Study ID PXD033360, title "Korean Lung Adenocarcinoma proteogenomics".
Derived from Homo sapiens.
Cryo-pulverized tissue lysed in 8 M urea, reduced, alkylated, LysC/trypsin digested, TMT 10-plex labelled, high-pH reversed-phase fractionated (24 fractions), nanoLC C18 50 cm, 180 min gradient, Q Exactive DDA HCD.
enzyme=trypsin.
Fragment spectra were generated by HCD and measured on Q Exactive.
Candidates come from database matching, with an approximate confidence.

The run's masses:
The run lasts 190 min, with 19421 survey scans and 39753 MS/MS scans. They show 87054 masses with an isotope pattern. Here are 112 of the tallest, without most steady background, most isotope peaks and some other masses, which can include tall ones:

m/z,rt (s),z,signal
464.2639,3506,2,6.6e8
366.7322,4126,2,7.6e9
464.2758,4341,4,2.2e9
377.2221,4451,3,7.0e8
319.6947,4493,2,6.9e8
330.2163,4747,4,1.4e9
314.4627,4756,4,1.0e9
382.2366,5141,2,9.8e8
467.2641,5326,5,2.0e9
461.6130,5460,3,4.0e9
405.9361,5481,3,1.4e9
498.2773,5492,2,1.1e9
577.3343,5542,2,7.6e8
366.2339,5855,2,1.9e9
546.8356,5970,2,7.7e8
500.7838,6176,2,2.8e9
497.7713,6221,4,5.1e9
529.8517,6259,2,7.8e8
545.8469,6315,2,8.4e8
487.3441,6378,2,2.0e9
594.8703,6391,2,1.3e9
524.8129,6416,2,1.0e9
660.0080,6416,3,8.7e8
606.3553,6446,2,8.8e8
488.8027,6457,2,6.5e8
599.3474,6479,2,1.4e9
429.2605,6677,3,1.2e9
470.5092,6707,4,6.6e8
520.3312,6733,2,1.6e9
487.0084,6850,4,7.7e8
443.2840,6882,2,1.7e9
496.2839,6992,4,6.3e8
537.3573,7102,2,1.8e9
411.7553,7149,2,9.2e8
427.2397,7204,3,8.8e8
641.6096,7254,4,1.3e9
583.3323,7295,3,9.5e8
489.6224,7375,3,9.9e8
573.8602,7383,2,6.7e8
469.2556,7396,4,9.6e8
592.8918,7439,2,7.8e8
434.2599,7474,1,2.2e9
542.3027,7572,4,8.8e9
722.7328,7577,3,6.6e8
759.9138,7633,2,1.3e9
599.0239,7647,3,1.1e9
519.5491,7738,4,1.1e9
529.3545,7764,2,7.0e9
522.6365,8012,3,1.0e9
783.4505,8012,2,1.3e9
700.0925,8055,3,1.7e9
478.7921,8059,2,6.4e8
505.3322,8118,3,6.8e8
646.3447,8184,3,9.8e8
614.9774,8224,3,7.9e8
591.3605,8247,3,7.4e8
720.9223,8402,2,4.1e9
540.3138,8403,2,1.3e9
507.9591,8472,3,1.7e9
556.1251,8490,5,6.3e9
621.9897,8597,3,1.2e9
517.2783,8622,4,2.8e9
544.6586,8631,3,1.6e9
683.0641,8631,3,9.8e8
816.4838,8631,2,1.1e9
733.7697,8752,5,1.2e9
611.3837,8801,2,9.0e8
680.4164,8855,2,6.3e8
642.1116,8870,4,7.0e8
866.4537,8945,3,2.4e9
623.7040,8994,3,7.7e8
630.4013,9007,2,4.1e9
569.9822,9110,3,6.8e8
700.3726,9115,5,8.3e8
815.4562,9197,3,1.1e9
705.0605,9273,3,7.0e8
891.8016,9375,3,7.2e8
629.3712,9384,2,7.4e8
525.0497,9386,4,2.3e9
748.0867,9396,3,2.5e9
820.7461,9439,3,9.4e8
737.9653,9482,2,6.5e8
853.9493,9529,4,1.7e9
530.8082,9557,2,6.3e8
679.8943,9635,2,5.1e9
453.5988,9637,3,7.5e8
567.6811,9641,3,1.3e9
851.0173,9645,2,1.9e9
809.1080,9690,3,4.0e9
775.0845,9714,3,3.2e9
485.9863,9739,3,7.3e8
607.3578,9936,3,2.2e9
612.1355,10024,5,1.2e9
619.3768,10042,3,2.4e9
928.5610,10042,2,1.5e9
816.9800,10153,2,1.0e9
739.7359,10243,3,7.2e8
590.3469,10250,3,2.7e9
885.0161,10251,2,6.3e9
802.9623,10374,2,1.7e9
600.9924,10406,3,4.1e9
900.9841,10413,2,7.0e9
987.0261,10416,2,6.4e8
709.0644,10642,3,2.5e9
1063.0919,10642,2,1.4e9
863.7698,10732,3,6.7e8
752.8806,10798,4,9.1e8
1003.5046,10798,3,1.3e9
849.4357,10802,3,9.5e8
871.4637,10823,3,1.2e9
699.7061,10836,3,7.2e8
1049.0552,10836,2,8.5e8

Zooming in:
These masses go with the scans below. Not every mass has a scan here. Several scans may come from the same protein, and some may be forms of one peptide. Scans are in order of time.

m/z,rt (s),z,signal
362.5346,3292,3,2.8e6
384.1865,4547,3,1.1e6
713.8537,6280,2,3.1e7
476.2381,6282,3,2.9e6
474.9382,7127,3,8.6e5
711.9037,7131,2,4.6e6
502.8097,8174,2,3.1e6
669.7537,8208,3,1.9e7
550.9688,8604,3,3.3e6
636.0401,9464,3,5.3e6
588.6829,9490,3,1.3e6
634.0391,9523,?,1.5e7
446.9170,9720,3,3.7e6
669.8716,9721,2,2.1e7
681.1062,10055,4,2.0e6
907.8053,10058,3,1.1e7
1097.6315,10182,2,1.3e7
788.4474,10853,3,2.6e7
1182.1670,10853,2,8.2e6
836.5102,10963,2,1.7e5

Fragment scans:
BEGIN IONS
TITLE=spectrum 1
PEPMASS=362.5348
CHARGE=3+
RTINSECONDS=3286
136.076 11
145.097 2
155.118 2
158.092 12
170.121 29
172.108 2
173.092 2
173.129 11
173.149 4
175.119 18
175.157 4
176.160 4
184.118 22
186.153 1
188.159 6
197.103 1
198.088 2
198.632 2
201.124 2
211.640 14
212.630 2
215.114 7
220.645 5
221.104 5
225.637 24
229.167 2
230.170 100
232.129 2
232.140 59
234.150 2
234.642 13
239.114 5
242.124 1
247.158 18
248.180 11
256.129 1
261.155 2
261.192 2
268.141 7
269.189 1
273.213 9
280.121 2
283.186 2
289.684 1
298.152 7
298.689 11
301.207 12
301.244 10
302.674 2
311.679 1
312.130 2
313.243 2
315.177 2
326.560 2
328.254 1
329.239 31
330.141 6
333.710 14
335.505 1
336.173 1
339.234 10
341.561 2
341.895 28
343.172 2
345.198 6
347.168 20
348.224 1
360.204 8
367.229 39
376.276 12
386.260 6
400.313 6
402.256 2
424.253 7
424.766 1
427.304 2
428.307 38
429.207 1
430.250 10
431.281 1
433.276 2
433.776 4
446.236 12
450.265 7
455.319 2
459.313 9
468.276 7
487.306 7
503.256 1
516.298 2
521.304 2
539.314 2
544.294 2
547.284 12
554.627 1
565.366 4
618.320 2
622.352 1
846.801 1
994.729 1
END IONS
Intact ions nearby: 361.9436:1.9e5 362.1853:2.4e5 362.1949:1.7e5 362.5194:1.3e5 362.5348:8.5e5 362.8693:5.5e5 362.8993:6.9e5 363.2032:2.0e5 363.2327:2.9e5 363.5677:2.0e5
Leading candidate: (+229.16)-HTATVDGR, probability 99%
From: Rab-like protein 2B (RABL2B, Q9UNT1)
What each peak is: 175.119 -> y1; 232.140 -> y2; 347.168 -> y3; 446.236 -> y4; 547.284 -> y5; 618.320 -> y6; 367.229 -> b1; 184.118 -> b1^2; 468.276 -> b2; 234.642 -> b2^2; 539.314 -> b3; 158.092 -> y1-17; 215.114 -> y2-17; 330.141 -> y3-17; 429.207 -> y4-17; 450.265 -> b2-18; 225.637 -> b2-18^2; 521.304 -> b3-18; 261.155 -> b3-18^2; 622.352 -> b4-18; 311.679 -> b4-18^2; 339.234 -> a1; 230.170 -> intact tag

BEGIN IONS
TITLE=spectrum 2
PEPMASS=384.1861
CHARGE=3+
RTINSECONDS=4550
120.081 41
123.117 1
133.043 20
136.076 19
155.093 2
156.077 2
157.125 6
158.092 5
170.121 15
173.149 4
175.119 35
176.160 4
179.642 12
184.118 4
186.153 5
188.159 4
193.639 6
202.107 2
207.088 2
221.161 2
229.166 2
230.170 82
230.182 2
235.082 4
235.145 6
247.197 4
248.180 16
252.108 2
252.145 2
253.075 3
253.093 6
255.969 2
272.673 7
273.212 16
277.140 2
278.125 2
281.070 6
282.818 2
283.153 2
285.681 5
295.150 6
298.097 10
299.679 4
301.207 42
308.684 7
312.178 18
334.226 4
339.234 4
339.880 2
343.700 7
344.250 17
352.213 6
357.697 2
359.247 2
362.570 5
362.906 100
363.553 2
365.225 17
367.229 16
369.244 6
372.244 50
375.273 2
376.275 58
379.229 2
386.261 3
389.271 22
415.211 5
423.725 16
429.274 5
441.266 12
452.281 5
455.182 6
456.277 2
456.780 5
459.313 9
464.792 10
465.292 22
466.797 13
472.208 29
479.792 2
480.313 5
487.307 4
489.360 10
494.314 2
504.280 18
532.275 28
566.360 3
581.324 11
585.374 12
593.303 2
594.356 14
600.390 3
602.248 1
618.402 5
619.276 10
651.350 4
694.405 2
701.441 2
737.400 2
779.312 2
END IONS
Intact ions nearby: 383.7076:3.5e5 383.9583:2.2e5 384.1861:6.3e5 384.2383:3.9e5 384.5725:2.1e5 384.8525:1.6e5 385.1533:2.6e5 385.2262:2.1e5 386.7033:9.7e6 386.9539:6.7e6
Leading candidate: (+229.16)-AAC(+57.02)FC(+57.02)HR, probability 99%
From: General transcription factor IIH subunit 3 (GTF2H3, Q13889)
What each peak is: 175.119 -> y1; 312.178 -> y2; 472.208 -> y3; 619.276 -> y4; 779.312 -> y5; 301.207 -> b1; 372.244 -> b2; 532.275 -> b3; 158.092 -> y1-17; 295.150 -> y2-17; 455.182 -> y3-17; 602.248 -> y4-17; 273.212 -> a1; 344.250 -> a2; 504.280 -> a3; 120.081 -> Imm-F; 133.043 -> Imm-C(cam); 230.170 -> intact tag

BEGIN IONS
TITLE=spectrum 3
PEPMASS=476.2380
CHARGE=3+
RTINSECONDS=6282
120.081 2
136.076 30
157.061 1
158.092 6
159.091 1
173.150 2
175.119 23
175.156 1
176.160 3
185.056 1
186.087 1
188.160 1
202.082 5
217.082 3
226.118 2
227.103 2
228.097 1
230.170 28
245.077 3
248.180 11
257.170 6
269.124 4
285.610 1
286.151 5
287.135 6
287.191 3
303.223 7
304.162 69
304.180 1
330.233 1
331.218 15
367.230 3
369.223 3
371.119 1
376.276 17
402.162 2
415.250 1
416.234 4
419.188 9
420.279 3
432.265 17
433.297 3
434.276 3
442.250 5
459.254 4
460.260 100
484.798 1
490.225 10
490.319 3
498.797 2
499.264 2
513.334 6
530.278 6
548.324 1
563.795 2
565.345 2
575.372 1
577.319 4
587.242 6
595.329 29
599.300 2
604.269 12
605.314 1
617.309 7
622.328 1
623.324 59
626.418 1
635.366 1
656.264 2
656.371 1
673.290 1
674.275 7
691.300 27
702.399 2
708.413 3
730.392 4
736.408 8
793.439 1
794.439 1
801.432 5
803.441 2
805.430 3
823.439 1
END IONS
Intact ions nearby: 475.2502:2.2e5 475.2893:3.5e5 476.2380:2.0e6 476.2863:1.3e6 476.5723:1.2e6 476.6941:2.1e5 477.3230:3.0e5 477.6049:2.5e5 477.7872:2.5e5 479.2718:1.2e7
Leading candidate: (+229.16)-TEYLSNADER, probability 99%
From: Cytoplasmic dynein 1 heavy chain 1 (DYNC1H1, Q14204)
What each peak is: 175.119 -> y1; 304.162 -> y2; 419.188 -> y3; 490.225 -> y4; 604.269 -> y5; 691.300 -> y6; 331.218 -> b1; 460.260 -> b2; 623.324 -> b3; 736.408 -> b4; 823.439 -> b5; 158.092 -> y1-17; 286.151 -> y2-18; 287.135 -> y2-17; 402.162 -> y3-17; 587.242 -> y5-17; 673.290 -> y6-18; 674.275 -> y6-17; 442.250 -> b2-18; 605.314 -> b3-18; 805.430 -> b5-18; 303.223 -> a1; 432.265 -> a2; 595.329 -> a3; 708.413 -> a4; 186.087 -> internal NA; 202.082 -> internal SN; 217.082 -> internal DE-28; 245.077 -> internal DE; 136.076 -> Imm-Y; 230.170 -> intact tag

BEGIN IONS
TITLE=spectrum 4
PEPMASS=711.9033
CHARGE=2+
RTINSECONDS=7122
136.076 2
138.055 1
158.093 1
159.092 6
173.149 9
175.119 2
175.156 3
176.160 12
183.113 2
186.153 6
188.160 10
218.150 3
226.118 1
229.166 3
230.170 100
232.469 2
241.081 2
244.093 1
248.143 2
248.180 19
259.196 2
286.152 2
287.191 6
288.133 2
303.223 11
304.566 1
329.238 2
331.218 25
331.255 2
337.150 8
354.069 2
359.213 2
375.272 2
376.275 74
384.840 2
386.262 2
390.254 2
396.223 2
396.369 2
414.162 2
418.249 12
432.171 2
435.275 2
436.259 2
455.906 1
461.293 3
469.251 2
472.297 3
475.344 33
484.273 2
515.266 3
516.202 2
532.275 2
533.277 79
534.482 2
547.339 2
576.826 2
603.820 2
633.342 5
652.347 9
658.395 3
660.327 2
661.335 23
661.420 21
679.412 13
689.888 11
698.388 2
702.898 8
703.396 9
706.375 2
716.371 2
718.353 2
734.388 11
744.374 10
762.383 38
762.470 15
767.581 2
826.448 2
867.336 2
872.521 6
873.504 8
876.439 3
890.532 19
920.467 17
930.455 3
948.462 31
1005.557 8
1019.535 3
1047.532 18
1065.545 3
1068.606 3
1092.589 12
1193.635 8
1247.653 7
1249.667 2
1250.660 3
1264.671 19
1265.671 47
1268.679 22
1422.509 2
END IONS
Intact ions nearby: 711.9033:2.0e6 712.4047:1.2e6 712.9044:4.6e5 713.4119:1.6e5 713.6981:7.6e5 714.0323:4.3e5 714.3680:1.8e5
Leading candidate: (+229.16)-TSDQTWVK(+229.16), probability 99%
From: Cytoplasmic dynein 1 heavy chain 1 (DYNC1H1, Q14204)
What each peak is: 376.275 -> y1; 475.344 -> y2; 661.420 -> y3; 762.470 -> y4; 890.532 -> y5; 1005.557 -> y6; 1092.589 -> y7; 331.218 -> b1; 418.249 -> b2; 533.277 -> b3; 661.335 -> b4; 762.383 -> b5; 948.462 -> b6; 1047.532 -> b7; 872.521 -> y5-18; 873.504 -> y5-17; 515.266 -> b3-18; 744.374 -> b5-18; 930.455 -> b6-18; 303.223 -> a1; 390.254 -> a2; 633.342 -> a4; 734.388 -> a5; 920.467 -> a6; 1019.535 -> a7; 702.898 -> prec-18^2; 703.396 -> prec-17^2; 244.093 -> internal DQ; 286.152 -> internal WV; 288.133 -> internal TW; 432.171 -> internal SDQT; 159.092 -> Imm-W; 230.170 -> intact tag

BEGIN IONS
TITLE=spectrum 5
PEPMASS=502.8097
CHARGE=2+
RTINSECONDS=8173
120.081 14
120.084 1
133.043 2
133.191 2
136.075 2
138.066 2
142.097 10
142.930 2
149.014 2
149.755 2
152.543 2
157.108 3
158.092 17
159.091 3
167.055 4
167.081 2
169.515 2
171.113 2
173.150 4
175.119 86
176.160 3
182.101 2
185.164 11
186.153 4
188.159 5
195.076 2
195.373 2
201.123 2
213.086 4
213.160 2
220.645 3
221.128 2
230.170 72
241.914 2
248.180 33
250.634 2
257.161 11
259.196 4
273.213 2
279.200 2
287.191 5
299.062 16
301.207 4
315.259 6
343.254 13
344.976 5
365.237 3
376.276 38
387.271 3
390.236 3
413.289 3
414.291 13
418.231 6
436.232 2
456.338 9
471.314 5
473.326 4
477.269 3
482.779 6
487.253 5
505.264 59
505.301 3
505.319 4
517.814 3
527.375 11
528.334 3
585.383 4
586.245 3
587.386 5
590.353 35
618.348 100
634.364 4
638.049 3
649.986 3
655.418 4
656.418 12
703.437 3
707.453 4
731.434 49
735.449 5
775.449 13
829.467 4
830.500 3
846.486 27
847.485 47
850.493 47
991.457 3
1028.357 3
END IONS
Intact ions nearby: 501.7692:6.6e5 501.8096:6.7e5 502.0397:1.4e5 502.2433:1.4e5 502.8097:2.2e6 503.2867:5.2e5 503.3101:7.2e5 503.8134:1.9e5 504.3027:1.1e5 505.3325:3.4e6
Leading candidate: (+229.16)-GMSLLVR, probability 90%
From: Serine/threonine-protein phosphatase 4 regulatory subunit 3A (PPP4R3A, Q6IN85) (or a close relative)
What each peak is: 175.119 -> y1; 387.271 -> y3; 587.386 -> y5; 287.191 -> b1; 418.231 -> b2; 505.264 -> b3; 618.348 -> b4; 731.434 -> b5; 830.500 -> b6; 157.108 -> y1-18; 158.092 -> y1-17; 257.161 -> y2-17; 487.253 -> b3-18; 259.196 -> a1; 390.236 -> a2; 477.269 -> a3; 590.353 -> a4; 703.437 -> a5; 230.170 -> intact tag

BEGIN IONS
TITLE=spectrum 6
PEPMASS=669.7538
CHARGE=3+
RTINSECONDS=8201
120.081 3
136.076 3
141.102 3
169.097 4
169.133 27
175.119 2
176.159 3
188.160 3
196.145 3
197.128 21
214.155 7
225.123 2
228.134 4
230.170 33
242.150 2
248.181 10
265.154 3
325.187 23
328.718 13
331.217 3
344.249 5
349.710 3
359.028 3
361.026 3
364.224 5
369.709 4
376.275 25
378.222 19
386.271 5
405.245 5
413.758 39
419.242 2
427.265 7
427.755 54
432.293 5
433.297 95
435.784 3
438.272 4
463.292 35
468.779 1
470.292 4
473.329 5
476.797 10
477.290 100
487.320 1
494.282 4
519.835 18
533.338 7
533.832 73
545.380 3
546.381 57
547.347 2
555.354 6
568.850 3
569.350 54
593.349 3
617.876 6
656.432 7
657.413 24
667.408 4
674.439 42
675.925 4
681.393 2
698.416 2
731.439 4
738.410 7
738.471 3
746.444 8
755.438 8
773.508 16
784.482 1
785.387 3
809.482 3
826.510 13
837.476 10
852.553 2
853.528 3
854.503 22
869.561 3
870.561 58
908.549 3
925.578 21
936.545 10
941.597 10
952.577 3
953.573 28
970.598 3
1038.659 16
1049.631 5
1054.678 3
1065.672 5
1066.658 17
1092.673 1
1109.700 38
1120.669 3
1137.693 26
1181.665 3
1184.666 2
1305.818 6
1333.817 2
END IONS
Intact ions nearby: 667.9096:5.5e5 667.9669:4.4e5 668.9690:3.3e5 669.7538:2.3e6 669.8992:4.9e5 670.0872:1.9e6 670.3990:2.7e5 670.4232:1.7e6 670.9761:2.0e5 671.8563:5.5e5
Leading candidate: (+229.16)-RTPNGVVLAPVQLGK(+229.16), probability 99%
From: Cytoplasmic dynein 1 heavy chain 1 (DYNC1H1, Q14204)
What each peak is: 376.275 -> y1; 433.297 -> y2; 546.381 -> y3; 674.439 -> y4; 773.508 -> y5; 870.561 -> y6; 435.784 -> y6^2; 941.597 -> y7; 1054.678 -> y8; 386.271 -> b1; 487.320 -> b2; 698.416 -> b4; 349.710 -> b4^2; 755.438 -> b5; 378.222 -> b5^2; 854.503 -> b6; 427.755 -> b6^2; 953.573 -> b7; 477.290 -> b7^2; 1066.658 -> b8; 533.832 -> b8^2; 1137.693 -> b9; 569.350 -> b9^2; 617.876 -> b10^2; 1333.817 -> b11; 667.408 -> b11^2; 731.439 -> b12^2; 656.432 -> y4-18; 657.413 -> y4-17; 853.528 -> y6-17; 470.292 -> b2-17; 681.393 -> b4-17; 738.410 -> b5-17; 369.709 -> b5-17^2; 837.476 -> b6-17; 419.242 -> b6-17^2; 936.545 -> b7-17; 468.779 -> b7-17^2; 1049.631 -> b8-17; 1120.669 -> b9-17; 826.510 -> a6; 925.578 -> a7; 1038.659 -> a8; 1109.700 -> a9; 1305.818 -> a11; 141.102 -> internal AP-28; 169.097 -> internal AP; 169.133 -> internal PV-28; 197.128 -> internal PV; 214.155 -> internal QL-28; 228.134 -> internal VQ; 242.150 -> internal QL; 325.187 -> internal PVQ; 438.272 -> internal PVQL; 230.170 -> intact tag

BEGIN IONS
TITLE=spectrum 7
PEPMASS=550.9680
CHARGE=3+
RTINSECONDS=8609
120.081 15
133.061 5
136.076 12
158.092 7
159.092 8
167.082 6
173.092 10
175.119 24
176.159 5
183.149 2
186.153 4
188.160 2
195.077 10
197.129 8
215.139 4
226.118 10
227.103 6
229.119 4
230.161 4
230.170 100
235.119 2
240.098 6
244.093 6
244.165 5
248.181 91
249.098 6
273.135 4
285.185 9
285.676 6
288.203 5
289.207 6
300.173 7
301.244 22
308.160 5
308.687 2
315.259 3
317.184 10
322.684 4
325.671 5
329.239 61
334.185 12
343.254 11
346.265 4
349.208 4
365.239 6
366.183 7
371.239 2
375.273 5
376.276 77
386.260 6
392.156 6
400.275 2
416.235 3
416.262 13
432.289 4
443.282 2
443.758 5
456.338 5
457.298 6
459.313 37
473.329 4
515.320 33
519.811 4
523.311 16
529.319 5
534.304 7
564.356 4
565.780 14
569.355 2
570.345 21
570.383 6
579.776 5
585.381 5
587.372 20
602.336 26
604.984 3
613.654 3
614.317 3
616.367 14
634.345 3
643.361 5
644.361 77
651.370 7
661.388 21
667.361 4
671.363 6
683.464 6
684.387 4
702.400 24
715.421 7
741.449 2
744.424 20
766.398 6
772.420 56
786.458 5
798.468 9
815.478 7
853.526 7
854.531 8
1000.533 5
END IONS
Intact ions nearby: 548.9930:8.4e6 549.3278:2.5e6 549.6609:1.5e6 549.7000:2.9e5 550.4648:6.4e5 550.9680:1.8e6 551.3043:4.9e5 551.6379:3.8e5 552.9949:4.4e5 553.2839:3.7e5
Leading candidate: (+229.16)-VWEQIDQM(+15.99)K(+229.16), probability 99%
From: Cytoplasmic dynein 1 heavy chain 1 (DYNC1H1, Q14204)
What each peak is: 376.276 -> y1; 523.311 -> y2; 651.370 -> y3; 766.398 -> y4; 329.239 -> b1; 515.320 -> b2; 644.361 -> b3; 772.420 -> b4; 1000.533 -> b6; 459.313 -> y2-64; 587.372 -> y3-64; 634.345 -> y3-17; 702.400 -> y4-64; 815.478 -> y5-64; 301.244 -> a1; 616.367 -> a3; 744.424 -> a4; 159.092 -> Imm-W; 230.170 -> intact tag

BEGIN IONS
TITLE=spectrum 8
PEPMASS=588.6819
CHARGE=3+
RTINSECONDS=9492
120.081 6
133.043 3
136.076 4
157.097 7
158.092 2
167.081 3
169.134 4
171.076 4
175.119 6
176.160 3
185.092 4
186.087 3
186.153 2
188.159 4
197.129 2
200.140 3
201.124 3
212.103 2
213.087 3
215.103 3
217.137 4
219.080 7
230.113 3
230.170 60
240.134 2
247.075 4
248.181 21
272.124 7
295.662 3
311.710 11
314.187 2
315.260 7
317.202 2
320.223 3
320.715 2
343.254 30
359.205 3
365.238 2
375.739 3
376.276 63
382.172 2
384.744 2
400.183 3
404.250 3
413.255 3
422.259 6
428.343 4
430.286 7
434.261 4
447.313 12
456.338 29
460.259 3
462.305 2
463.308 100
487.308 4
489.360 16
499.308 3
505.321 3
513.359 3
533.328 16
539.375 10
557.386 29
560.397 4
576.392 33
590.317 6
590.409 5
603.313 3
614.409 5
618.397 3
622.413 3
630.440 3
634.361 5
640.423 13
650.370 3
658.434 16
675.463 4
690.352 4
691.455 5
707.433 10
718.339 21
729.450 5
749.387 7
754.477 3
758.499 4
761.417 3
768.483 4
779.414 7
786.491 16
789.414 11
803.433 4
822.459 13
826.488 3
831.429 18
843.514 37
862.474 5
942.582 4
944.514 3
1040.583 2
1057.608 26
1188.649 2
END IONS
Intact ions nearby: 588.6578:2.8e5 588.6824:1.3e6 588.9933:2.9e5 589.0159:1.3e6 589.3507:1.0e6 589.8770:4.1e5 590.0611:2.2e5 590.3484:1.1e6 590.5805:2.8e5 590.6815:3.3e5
Leading candidate: (+229.16)-LLTTQGVDMISK(+229.16), probability 99%
From: Cytoplasmic dynein 1 heavy chain 1 (DYNC1H1, Q14204)
What each peak is: 376.276 -> y1; 463.308 -> y2; 576.392 -> y3; 707.433 -> y4; 822.459 -> y5; 343.254 -> b1; 456.338 -> b2; 557.386 -> b3; 658.434 -> b4; 786.491 -> b5; 843.514 -> b6; 942.582 -> b7; 1057.608 -> b8; 1188.649 -> b9; 539.375 -> b3-18; 640.423 -> b4-18; 768.483 -> b5-18; 826.488 -> b6-17; 1040.583 -> b8-17; 315.260 -> a1; 428.343 -> a2; 630.440 -> a4; 758.499 -> a5; 157.097 -> internal GV; 158.092 -> internal QG-28; 186.087 -> internal QG; 201.124 -> internal IS; 212.103 -> internal TQ-18; 215.103 -> internal VD; 219.080 -> internal DM-28; 230.113 -> internal TQ; 247.075 -> internal DM; 272.124 -> internal GVD; 400.183 -> internal QGVD; 230.170 -> intact tag

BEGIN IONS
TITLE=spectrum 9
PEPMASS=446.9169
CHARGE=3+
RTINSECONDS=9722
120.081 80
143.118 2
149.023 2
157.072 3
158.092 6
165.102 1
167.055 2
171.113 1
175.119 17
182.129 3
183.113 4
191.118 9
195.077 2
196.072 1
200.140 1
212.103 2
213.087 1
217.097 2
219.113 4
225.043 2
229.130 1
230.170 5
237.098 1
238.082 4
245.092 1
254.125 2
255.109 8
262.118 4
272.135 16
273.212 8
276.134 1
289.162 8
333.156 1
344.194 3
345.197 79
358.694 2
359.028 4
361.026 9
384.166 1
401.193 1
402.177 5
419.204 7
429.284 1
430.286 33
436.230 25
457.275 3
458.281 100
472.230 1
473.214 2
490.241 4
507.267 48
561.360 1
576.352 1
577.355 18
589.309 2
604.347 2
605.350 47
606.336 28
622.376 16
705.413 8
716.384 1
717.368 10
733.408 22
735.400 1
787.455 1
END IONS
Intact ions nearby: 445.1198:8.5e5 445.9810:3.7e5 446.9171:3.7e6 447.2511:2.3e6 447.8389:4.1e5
Leading candidate: (+229.16)-DLFQVAFNR, probability 99%
From: Cytoplasmic dynein 1 heavy chain 1 (DYNC1H1, Q14204)
What each peak is: 175.119 -> y1; 289.162 -> y2; 436.230 -> y3; 507.267 -> y4; 606.336 -> y5; 345.197 -> b1; 458.281 -> b2; 605.350 -> b3; 733.408 -> b4; 158.092 -> y1-17; 272.135 -> y2-17; 419.204 -> y3-17; 490.241 -> y4-17; 589.309 -> y5-17; 717.368 -> y6-17; 716.384 -> b4-17; 430.286 -> a2; 577.355 -> a3; 705.413 -> a4; 143.118 -> internal VA-28; 171.113 -> internal VA; 191.118 -> internal AF-28; 219.113 -> internal AF; 262.118 -> internal FN; 276.134 -> internal FQ; 333.156 -> internal AFN; 120.081 -> Imm-F; 230.170 -> intact tag

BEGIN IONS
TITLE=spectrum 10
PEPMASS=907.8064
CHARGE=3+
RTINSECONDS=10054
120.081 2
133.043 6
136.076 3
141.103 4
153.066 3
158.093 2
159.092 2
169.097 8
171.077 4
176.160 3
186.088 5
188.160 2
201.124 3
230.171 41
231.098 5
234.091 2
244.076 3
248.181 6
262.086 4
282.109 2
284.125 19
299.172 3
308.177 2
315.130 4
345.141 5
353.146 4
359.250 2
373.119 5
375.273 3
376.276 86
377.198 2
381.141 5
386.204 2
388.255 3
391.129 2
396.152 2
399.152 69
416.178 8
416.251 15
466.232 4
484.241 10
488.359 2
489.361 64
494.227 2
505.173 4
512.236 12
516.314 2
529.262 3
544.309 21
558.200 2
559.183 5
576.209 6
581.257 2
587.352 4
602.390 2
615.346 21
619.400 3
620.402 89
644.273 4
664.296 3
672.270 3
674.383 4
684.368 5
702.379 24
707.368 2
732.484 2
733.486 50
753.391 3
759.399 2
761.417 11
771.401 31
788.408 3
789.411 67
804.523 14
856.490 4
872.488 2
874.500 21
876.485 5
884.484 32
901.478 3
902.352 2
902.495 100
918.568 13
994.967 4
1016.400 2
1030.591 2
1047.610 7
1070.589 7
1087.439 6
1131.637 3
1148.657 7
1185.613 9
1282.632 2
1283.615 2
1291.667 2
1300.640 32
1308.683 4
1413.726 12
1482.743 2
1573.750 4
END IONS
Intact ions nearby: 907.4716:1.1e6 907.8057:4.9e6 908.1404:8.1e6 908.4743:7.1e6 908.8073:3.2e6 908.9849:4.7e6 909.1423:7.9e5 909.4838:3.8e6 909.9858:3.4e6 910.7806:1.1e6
Leading candidate: (+229.16)-WQASSLPADDLC(+57.02)TENAIMLK(+229.16), probability 99%
From: Cytoplasmic dynein 1 heavy chain 1 (DYNC1H1, Q14204)
What each peak is: 376.276 -> y1; 489.361 -> y2; 620.402 -> y3; 733.486 -> y4; 804.523 -> y5; 918.568 -> y6; 1047.610 -> y7; 1148.657 -> y8; 1308.683 -> y9; 416.251 -> b1; 544.309 -> b2; 615.346 -> b3; 702.379 -> b4; 789.411 -> b5; 902.495 -> b6; 1070.589 -> b8; 1185.613 -> b9; 1300.640 -> b10; 1413.726 -> b11; 1573.750 -> b12; 359.250 -> y1-17; 602.390 -> y3-18; 1030.591 -> y7-17; 1131.637 -> y8-17; 1291.667 -> y9-17; 684.368 -> b4-18; 771.401 -> b5-18; 884.484 -> b6-18; 1282.632 -> b10-18; 1283.615 -> b10-17; 388.255 -> a1; 516.314 -> a2; 587.352 -> a3; 674.383 -> a4; 761.417 -> a5; 874.500 -> a6; 141.103 -> internal PA-28; 158.093 -> internal NA-28; 169.097 -> internal PA; 186.088 -> internal NA; 201.124 -> internal SL; 231.098 -> internal TE; 234.091 -> internal C(+57.02)T-28; 244.076 -> internal C(+57.02)T-18; 262.086 -> internal C(+57.02)T; 284.125 -> internal PAD; 299.172 -> internal NAI; 315.130 -> internal ENA; 345.141 -> internal TEN; 373.119 -> internal C(+57.02)TE-18; 391.129 -> internal C(+57.02)TE; 399.152 -> internal PADD; 416.178 -> internal TENA; 505.173 -> internal C(+57.02)TEN; 512.236 -> internal PADDL; 672.270 -> internal PADDLC(+57.02); 133.043 -> Imm-C(cam); 159.092 -> Imm-W; 230.171 -> intact tag

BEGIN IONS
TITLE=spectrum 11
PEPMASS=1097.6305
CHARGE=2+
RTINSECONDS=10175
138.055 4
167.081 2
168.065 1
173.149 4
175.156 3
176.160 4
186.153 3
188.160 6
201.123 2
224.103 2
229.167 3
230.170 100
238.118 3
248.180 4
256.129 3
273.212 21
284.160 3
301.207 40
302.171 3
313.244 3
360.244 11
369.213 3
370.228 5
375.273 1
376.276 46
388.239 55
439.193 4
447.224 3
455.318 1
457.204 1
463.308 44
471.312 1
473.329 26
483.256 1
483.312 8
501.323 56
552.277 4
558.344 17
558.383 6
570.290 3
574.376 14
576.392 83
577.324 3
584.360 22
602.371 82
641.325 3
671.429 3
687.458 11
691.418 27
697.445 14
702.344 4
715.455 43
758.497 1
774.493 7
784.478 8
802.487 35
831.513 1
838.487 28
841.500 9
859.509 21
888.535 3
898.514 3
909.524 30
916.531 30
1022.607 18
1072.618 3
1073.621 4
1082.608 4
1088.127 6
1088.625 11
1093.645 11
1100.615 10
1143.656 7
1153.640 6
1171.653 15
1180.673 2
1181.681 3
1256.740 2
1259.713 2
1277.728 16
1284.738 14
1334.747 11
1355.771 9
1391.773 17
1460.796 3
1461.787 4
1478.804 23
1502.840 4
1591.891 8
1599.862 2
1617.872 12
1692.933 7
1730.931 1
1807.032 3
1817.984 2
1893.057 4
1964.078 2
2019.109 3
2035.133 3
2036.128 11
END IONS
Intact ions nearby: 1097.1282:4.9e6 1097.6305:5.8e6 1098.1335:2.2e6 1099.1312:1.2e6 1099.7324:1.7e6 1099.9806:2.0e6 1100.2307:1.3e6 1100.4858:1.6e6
Leading candidate: (+229.16)-ASLTLSGGPSALAFDLSK(+229.16) selected as M+1, probability 99%
From: Protein PAXX (PAXX, Q9BUH6)
What each peak is: 376.276 -> y1; 463.308 -> y2; 576.392 -> y3; 691.418 -> y4; 838.487 -> y5; 909.524 -> y6; 1022.607 -> y7; 1093.645 -> y8; 1180.673 -> y9; 1277.728 -> y10; 1334.747 -> y11; 1391.773 -> y12; 1478.804 -> y13; 1591.891 -> y14; 1692.933 -> y15; 1893.057 -> y17; 301.207 -> b1; 388.239 -> b2; 501.323 -> b3; 602.371 -> b4; 715.455 -> b5; 802.487 -> b6; 859.509 -> b7; 916.531 -> b8; 1100.615 -> b10; 1171.653 -> b11; 1284.738 -> b12; 1355.771 -> b13; 1502.840 -> b14; 1617.872 -> b15; 1817.984 -> b17; 558.383 -> y3-18; 1259.713 -> y10-18; 1460.796 -> y13-18; 1461.787 -> y13-17; 370.228 -> b2-18; 483.312 -> b3-18; 584.360 -> b4-18; 697.445 -> b5-18; 784.478 -> b6-18; 841.500 -> b7-18; 898.514 -> b8-18; 1082.608 -> b10-18; 1153.640 -> b11-18; 1599.862 -> b15-18; 273.212 -> a1; 360.244 -> a2; 473.329 -> a3; 574.376 -> a4; 687.458 -> a5; 774.493 -> a6; 831.513 -> a7; 888.535 -> a8; 1072.618 -> a10; 1143.656 -> a11; 1256.740 -> a12; 1088.127 -> prec-18^2; 1088.625 -> prec-17^2; 201.123 -> internal SL; 238.118 -> internal PSA-18; 256.129 -> internal PSA; 284.160 -> internal SLT-18; 302.171 -> internal SLT; 369.213 -> internal PSAL; 447.224 -> internal LAFD; 230.170 -> intact tag; 1073.621 -> a10+i; 1181.681 -> y9+i

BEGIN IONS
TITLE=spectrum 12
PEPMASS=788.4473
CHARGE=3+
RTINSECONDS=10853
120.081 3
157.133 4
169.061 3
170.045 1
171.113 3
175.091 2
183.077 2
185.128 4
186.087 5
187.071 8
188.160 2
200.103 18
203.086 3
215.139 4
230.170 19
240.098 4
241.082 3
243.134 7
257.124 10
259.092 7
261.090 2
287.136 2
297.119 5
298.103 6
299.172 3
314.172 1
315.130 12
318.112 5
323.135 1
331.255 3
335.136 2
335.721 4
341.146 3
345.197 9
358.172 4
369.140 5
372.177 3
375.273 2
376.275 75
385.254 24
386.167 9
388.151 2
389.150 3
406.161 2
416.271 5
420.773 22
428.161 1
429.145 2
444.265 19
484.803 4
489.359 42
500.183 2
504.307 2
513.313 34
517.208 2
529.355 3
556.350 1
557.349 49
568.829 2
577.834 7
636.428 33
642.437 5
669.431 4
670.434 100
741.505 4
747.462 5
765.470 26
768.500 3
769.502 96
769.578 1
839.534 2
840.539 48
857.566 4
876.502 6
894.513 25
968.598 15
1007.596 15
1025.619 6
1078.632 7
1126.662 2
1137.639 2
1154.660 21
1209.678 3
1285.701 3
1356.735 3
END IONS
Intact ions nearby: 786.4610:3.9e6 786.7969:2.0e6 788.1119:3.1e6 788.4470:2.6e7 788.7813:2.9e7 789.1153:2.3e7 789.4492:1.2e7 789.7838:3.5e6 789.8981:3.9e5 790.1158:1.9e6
Leading candidate: (+229.16)-DVLLVAQGEMALEEFLK(+229.16), probability 99%
From: Cytoplasmic dynein 1 heavy chain 1 (DYNC1H1, Q14204)
What each peak is: 376.275 -> y1; 489.359 -> y2; 636.428 -> y3; 765.470 -> y4; 894.513 -> y5; 1007.596 -> y6; 504.307 -> y6^2; 1078.632 -> y7; 1209.678 -> y8; 345.197 -> b1; 444.265 -> b2; 557.349 -> b3; 670.434 -> b4; 769.502 -> b5; 840.539 -> b6; 968.598 -> b7; 1025.619 -> b8; 1154.660 -> b9; 1285.701 -> b10; 1356.735 -> b11; 747.462 -> y4-18; 876.502 -> y5-18; 1137.639 -> b9-17; 416.271 -> a2; 529.355 -> a3; 642.437 -> a4; 741.505 -> a5; 1126.662 -> a9; 157.133 -> internal AL-28; 169.061 -> internal GE-18; 171.113 -> internal VA; 175.091 -> internal MA-28; 185.128 -> internal AL; 186.087 -> internal QG; 187.071 -> internal GE; 200.103 -> internal AQ; 203.086 -> internal MA; 215.139 -> internal LE-28; 241.082 -> internal EE-18; 243.134 -> internal LE; 257.124 -> internal AQG; 259.092 -> internal EE; 261.090 -> internal EM; 297.119 -> internal QGE-18; 299.172 -> internal VAQ; 314.172 -> internal ALE; 315.130 -> internal QGE; 318.112 -> internal GEM; 372.177 -> internal LEE; 386.167 -> internal AQGE; 388.151 -> internal EEF-18; 389.150 -> internal GEMA; 406.161 -> internal EEF; 120.081 -> Imm-F; 230.170 -> intact tag

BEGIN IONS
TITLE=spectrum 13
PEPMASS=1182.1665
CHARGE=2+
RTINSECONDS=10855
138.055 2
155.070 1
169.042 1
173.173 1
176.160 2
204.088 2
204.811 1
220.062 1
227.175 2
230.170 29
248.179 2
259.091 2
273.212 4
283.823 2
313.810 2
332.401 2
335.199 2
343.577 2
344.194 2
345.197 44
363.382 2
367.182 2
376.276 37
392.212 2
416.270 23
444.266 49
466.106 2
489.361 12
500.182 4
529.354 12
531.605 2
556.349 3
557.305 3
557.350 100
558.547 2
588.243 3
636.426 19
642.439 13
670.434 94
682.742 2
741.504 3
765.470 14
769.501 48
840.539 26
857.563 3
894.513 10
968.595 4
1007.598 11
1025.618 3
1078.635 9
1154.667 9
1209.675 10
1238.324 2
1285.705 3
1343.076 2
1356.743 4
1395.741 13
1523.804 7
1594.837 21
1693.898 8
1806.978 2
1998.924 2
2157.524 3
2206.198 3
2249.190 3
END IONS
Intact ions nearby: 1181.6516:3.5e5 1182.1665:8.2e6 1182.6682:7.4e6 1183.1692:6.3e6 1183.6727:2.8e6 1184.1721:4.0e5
Same neutral mass as scan 12, at another charge and at about the same time. Recurring here: scan 12's y1, y2, y3, y4, y5, y6, y7 and y8.
Leading candidate: (+229.16)-DVLLVAQGEMALEEFLK(+229.16), probability 99%
From: Cytoplasmic dynein 1 heavy chain 1 (DYNC1H1, Q14204)
What each peak is: 376.276 -> y1; 489.361 -> y2; 636.426 -> y3; 765.470 -> y4; 894.513 -> y5; 1007.598 -> y6; 1078.635 -> y7; 1209.675 -> y8; 1395.741 -> y10; 1523.804 -> y11; 1594.837 -> y12; 1693.898 -> y13; 1806.978 -> y14; 345.197 -> b1; 444.266 -> b2; 557.350 -> b3; 670.434 -> b4; 769.501 -> b5; 840.539 -> b6; 968.595 -> b7; 1025.618 -> b8; 1154.667 -> b9; 1285.705 -> b10; 1356.743 -> b11; 416.270 -> a2; 529.354 -> a3; 642.439 -> a4; 741.504 -> a5; 227.175 -> internal LL; 259.091 -> internal EE; 230.170 -> intact tag

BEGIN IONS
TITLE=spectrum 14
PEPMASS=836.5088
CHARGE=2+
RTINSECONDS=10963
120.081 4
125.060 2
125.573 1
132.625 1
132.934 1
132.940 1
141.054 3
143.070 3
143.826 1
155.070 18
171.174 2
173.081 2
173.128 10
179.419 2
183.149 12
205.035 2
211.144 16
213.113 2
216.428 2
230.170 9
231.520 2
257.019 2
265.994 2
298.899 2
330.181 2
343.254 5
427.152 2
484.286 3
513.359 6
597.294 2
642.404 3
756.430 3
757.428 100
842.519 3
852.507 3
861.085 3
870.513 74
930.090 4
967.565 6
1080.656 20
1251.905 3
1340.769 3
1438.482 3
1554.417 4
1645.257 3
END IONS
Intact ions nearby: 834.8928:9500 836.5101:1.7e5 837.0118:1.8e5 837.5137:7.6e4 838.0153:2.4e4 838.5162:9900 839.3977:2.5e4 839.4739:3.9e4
Leading candidate: (+229.16)-LVAEDIPLLFSLL, probability 99%
From: Cytoplasmic dynein 1 heavy chain 1 (DYNC1H1, Q14204)
What each peak is: 343.254 -> b1; 513.359 -> b3; 642.404 -> b4; 757.428 -> b5; 870.513 -> b6; 967.565 -> b7; 1080.656 -> b8; 852.507 -> b6-18; 842.519 -> a6; 183.149 -> internal IP-28; 211.144 -> internal IP; 120.081 -> Imm-F; 230.170 -> intact tag

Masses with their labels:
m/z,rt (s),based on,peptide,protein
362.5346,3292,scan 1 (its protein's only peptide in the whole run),(+229.16)-HTATVDGR,RABL2B (rests on one peptide)
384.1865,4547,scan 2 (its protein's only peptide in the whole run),(+229.16)-AAC(+57.02)FC(+57.02)HR,GTF2H3 (rests on one peptide)
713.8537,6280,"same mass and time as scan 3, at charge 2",(+229.16)-TEYLSNADER,DYNC1H1
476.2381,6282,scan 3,(+229.16)-TEYLSNADER,DYNC1H1
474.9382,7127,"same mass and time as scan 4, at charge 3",(+229.16)-TSDQTWVK(+229.16),DYNC1H1
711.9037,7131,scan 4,(+229.16)-TSDQTWVK(+229.16),DYNC1H1
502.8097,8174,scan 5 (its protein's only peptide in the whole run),(+229.16)-GMSLLVR,PPP4R3A (or a close relative) (rests on one peptide)
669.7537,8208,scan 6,(+229.16)-RTPNGVVLAPVQLGK(+229.16),DYNC1H1
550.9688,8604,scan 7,(+229.16)-VWEQIDQM(+15.99)K(+229.16),DYNC1H1
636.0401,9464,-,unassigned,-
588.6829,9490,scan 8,(+229.16)-LLTTQGVDMISK(+229.16),DYNC1H1
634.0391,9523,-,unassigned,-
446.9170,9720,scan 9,(+229.16)-DLFQVAFNR,DYNC1H1
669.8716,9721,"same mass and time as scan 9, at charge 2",(+229.16)-DLFQVAFNR,DYNC1H1
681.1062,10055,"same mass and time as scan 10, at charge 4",(+229.16)-WQASSLPADDLC(+57.02)TENAIMLK(+229.16),DYNC1H1
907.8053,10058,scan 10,(+229.16)-WQASSLPADDLC(+57.02)TENAIMLK(+229.16),DYNC1H1
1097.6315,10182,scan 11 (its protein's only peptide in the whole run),(+229.16)-ASLTLSGGPSALAFDLSK(+229.16) selected as M+1,PAXX (rests on one peptide)
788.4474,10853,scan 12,(+229.16)-DVLLVAQGEMALEEFLK(+229.16),DYNC1H1
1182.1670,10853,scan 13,(+229.16)-DVLLVAQGEMALEEFLK(+229.16),DYNC1H1
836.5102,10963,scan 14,(+229.16)-LVAEDIPLLFSLL,DYNC1H1

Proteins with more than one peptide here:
- Scans 3, 4, 6, 7, 8, 9, 10, 12, 13 and 14: 9 peptides of Cytoplasmic dynein 1 heavy chain 1 (DYNC1H1, Q14204). These scans cover residues 1339-1347, 1448-1464, 2149-2161, 2643-2657, 2695-2702, 3550-3559, 3562-3581, 3862-3870 and 4331-4342 of its 4646 residues.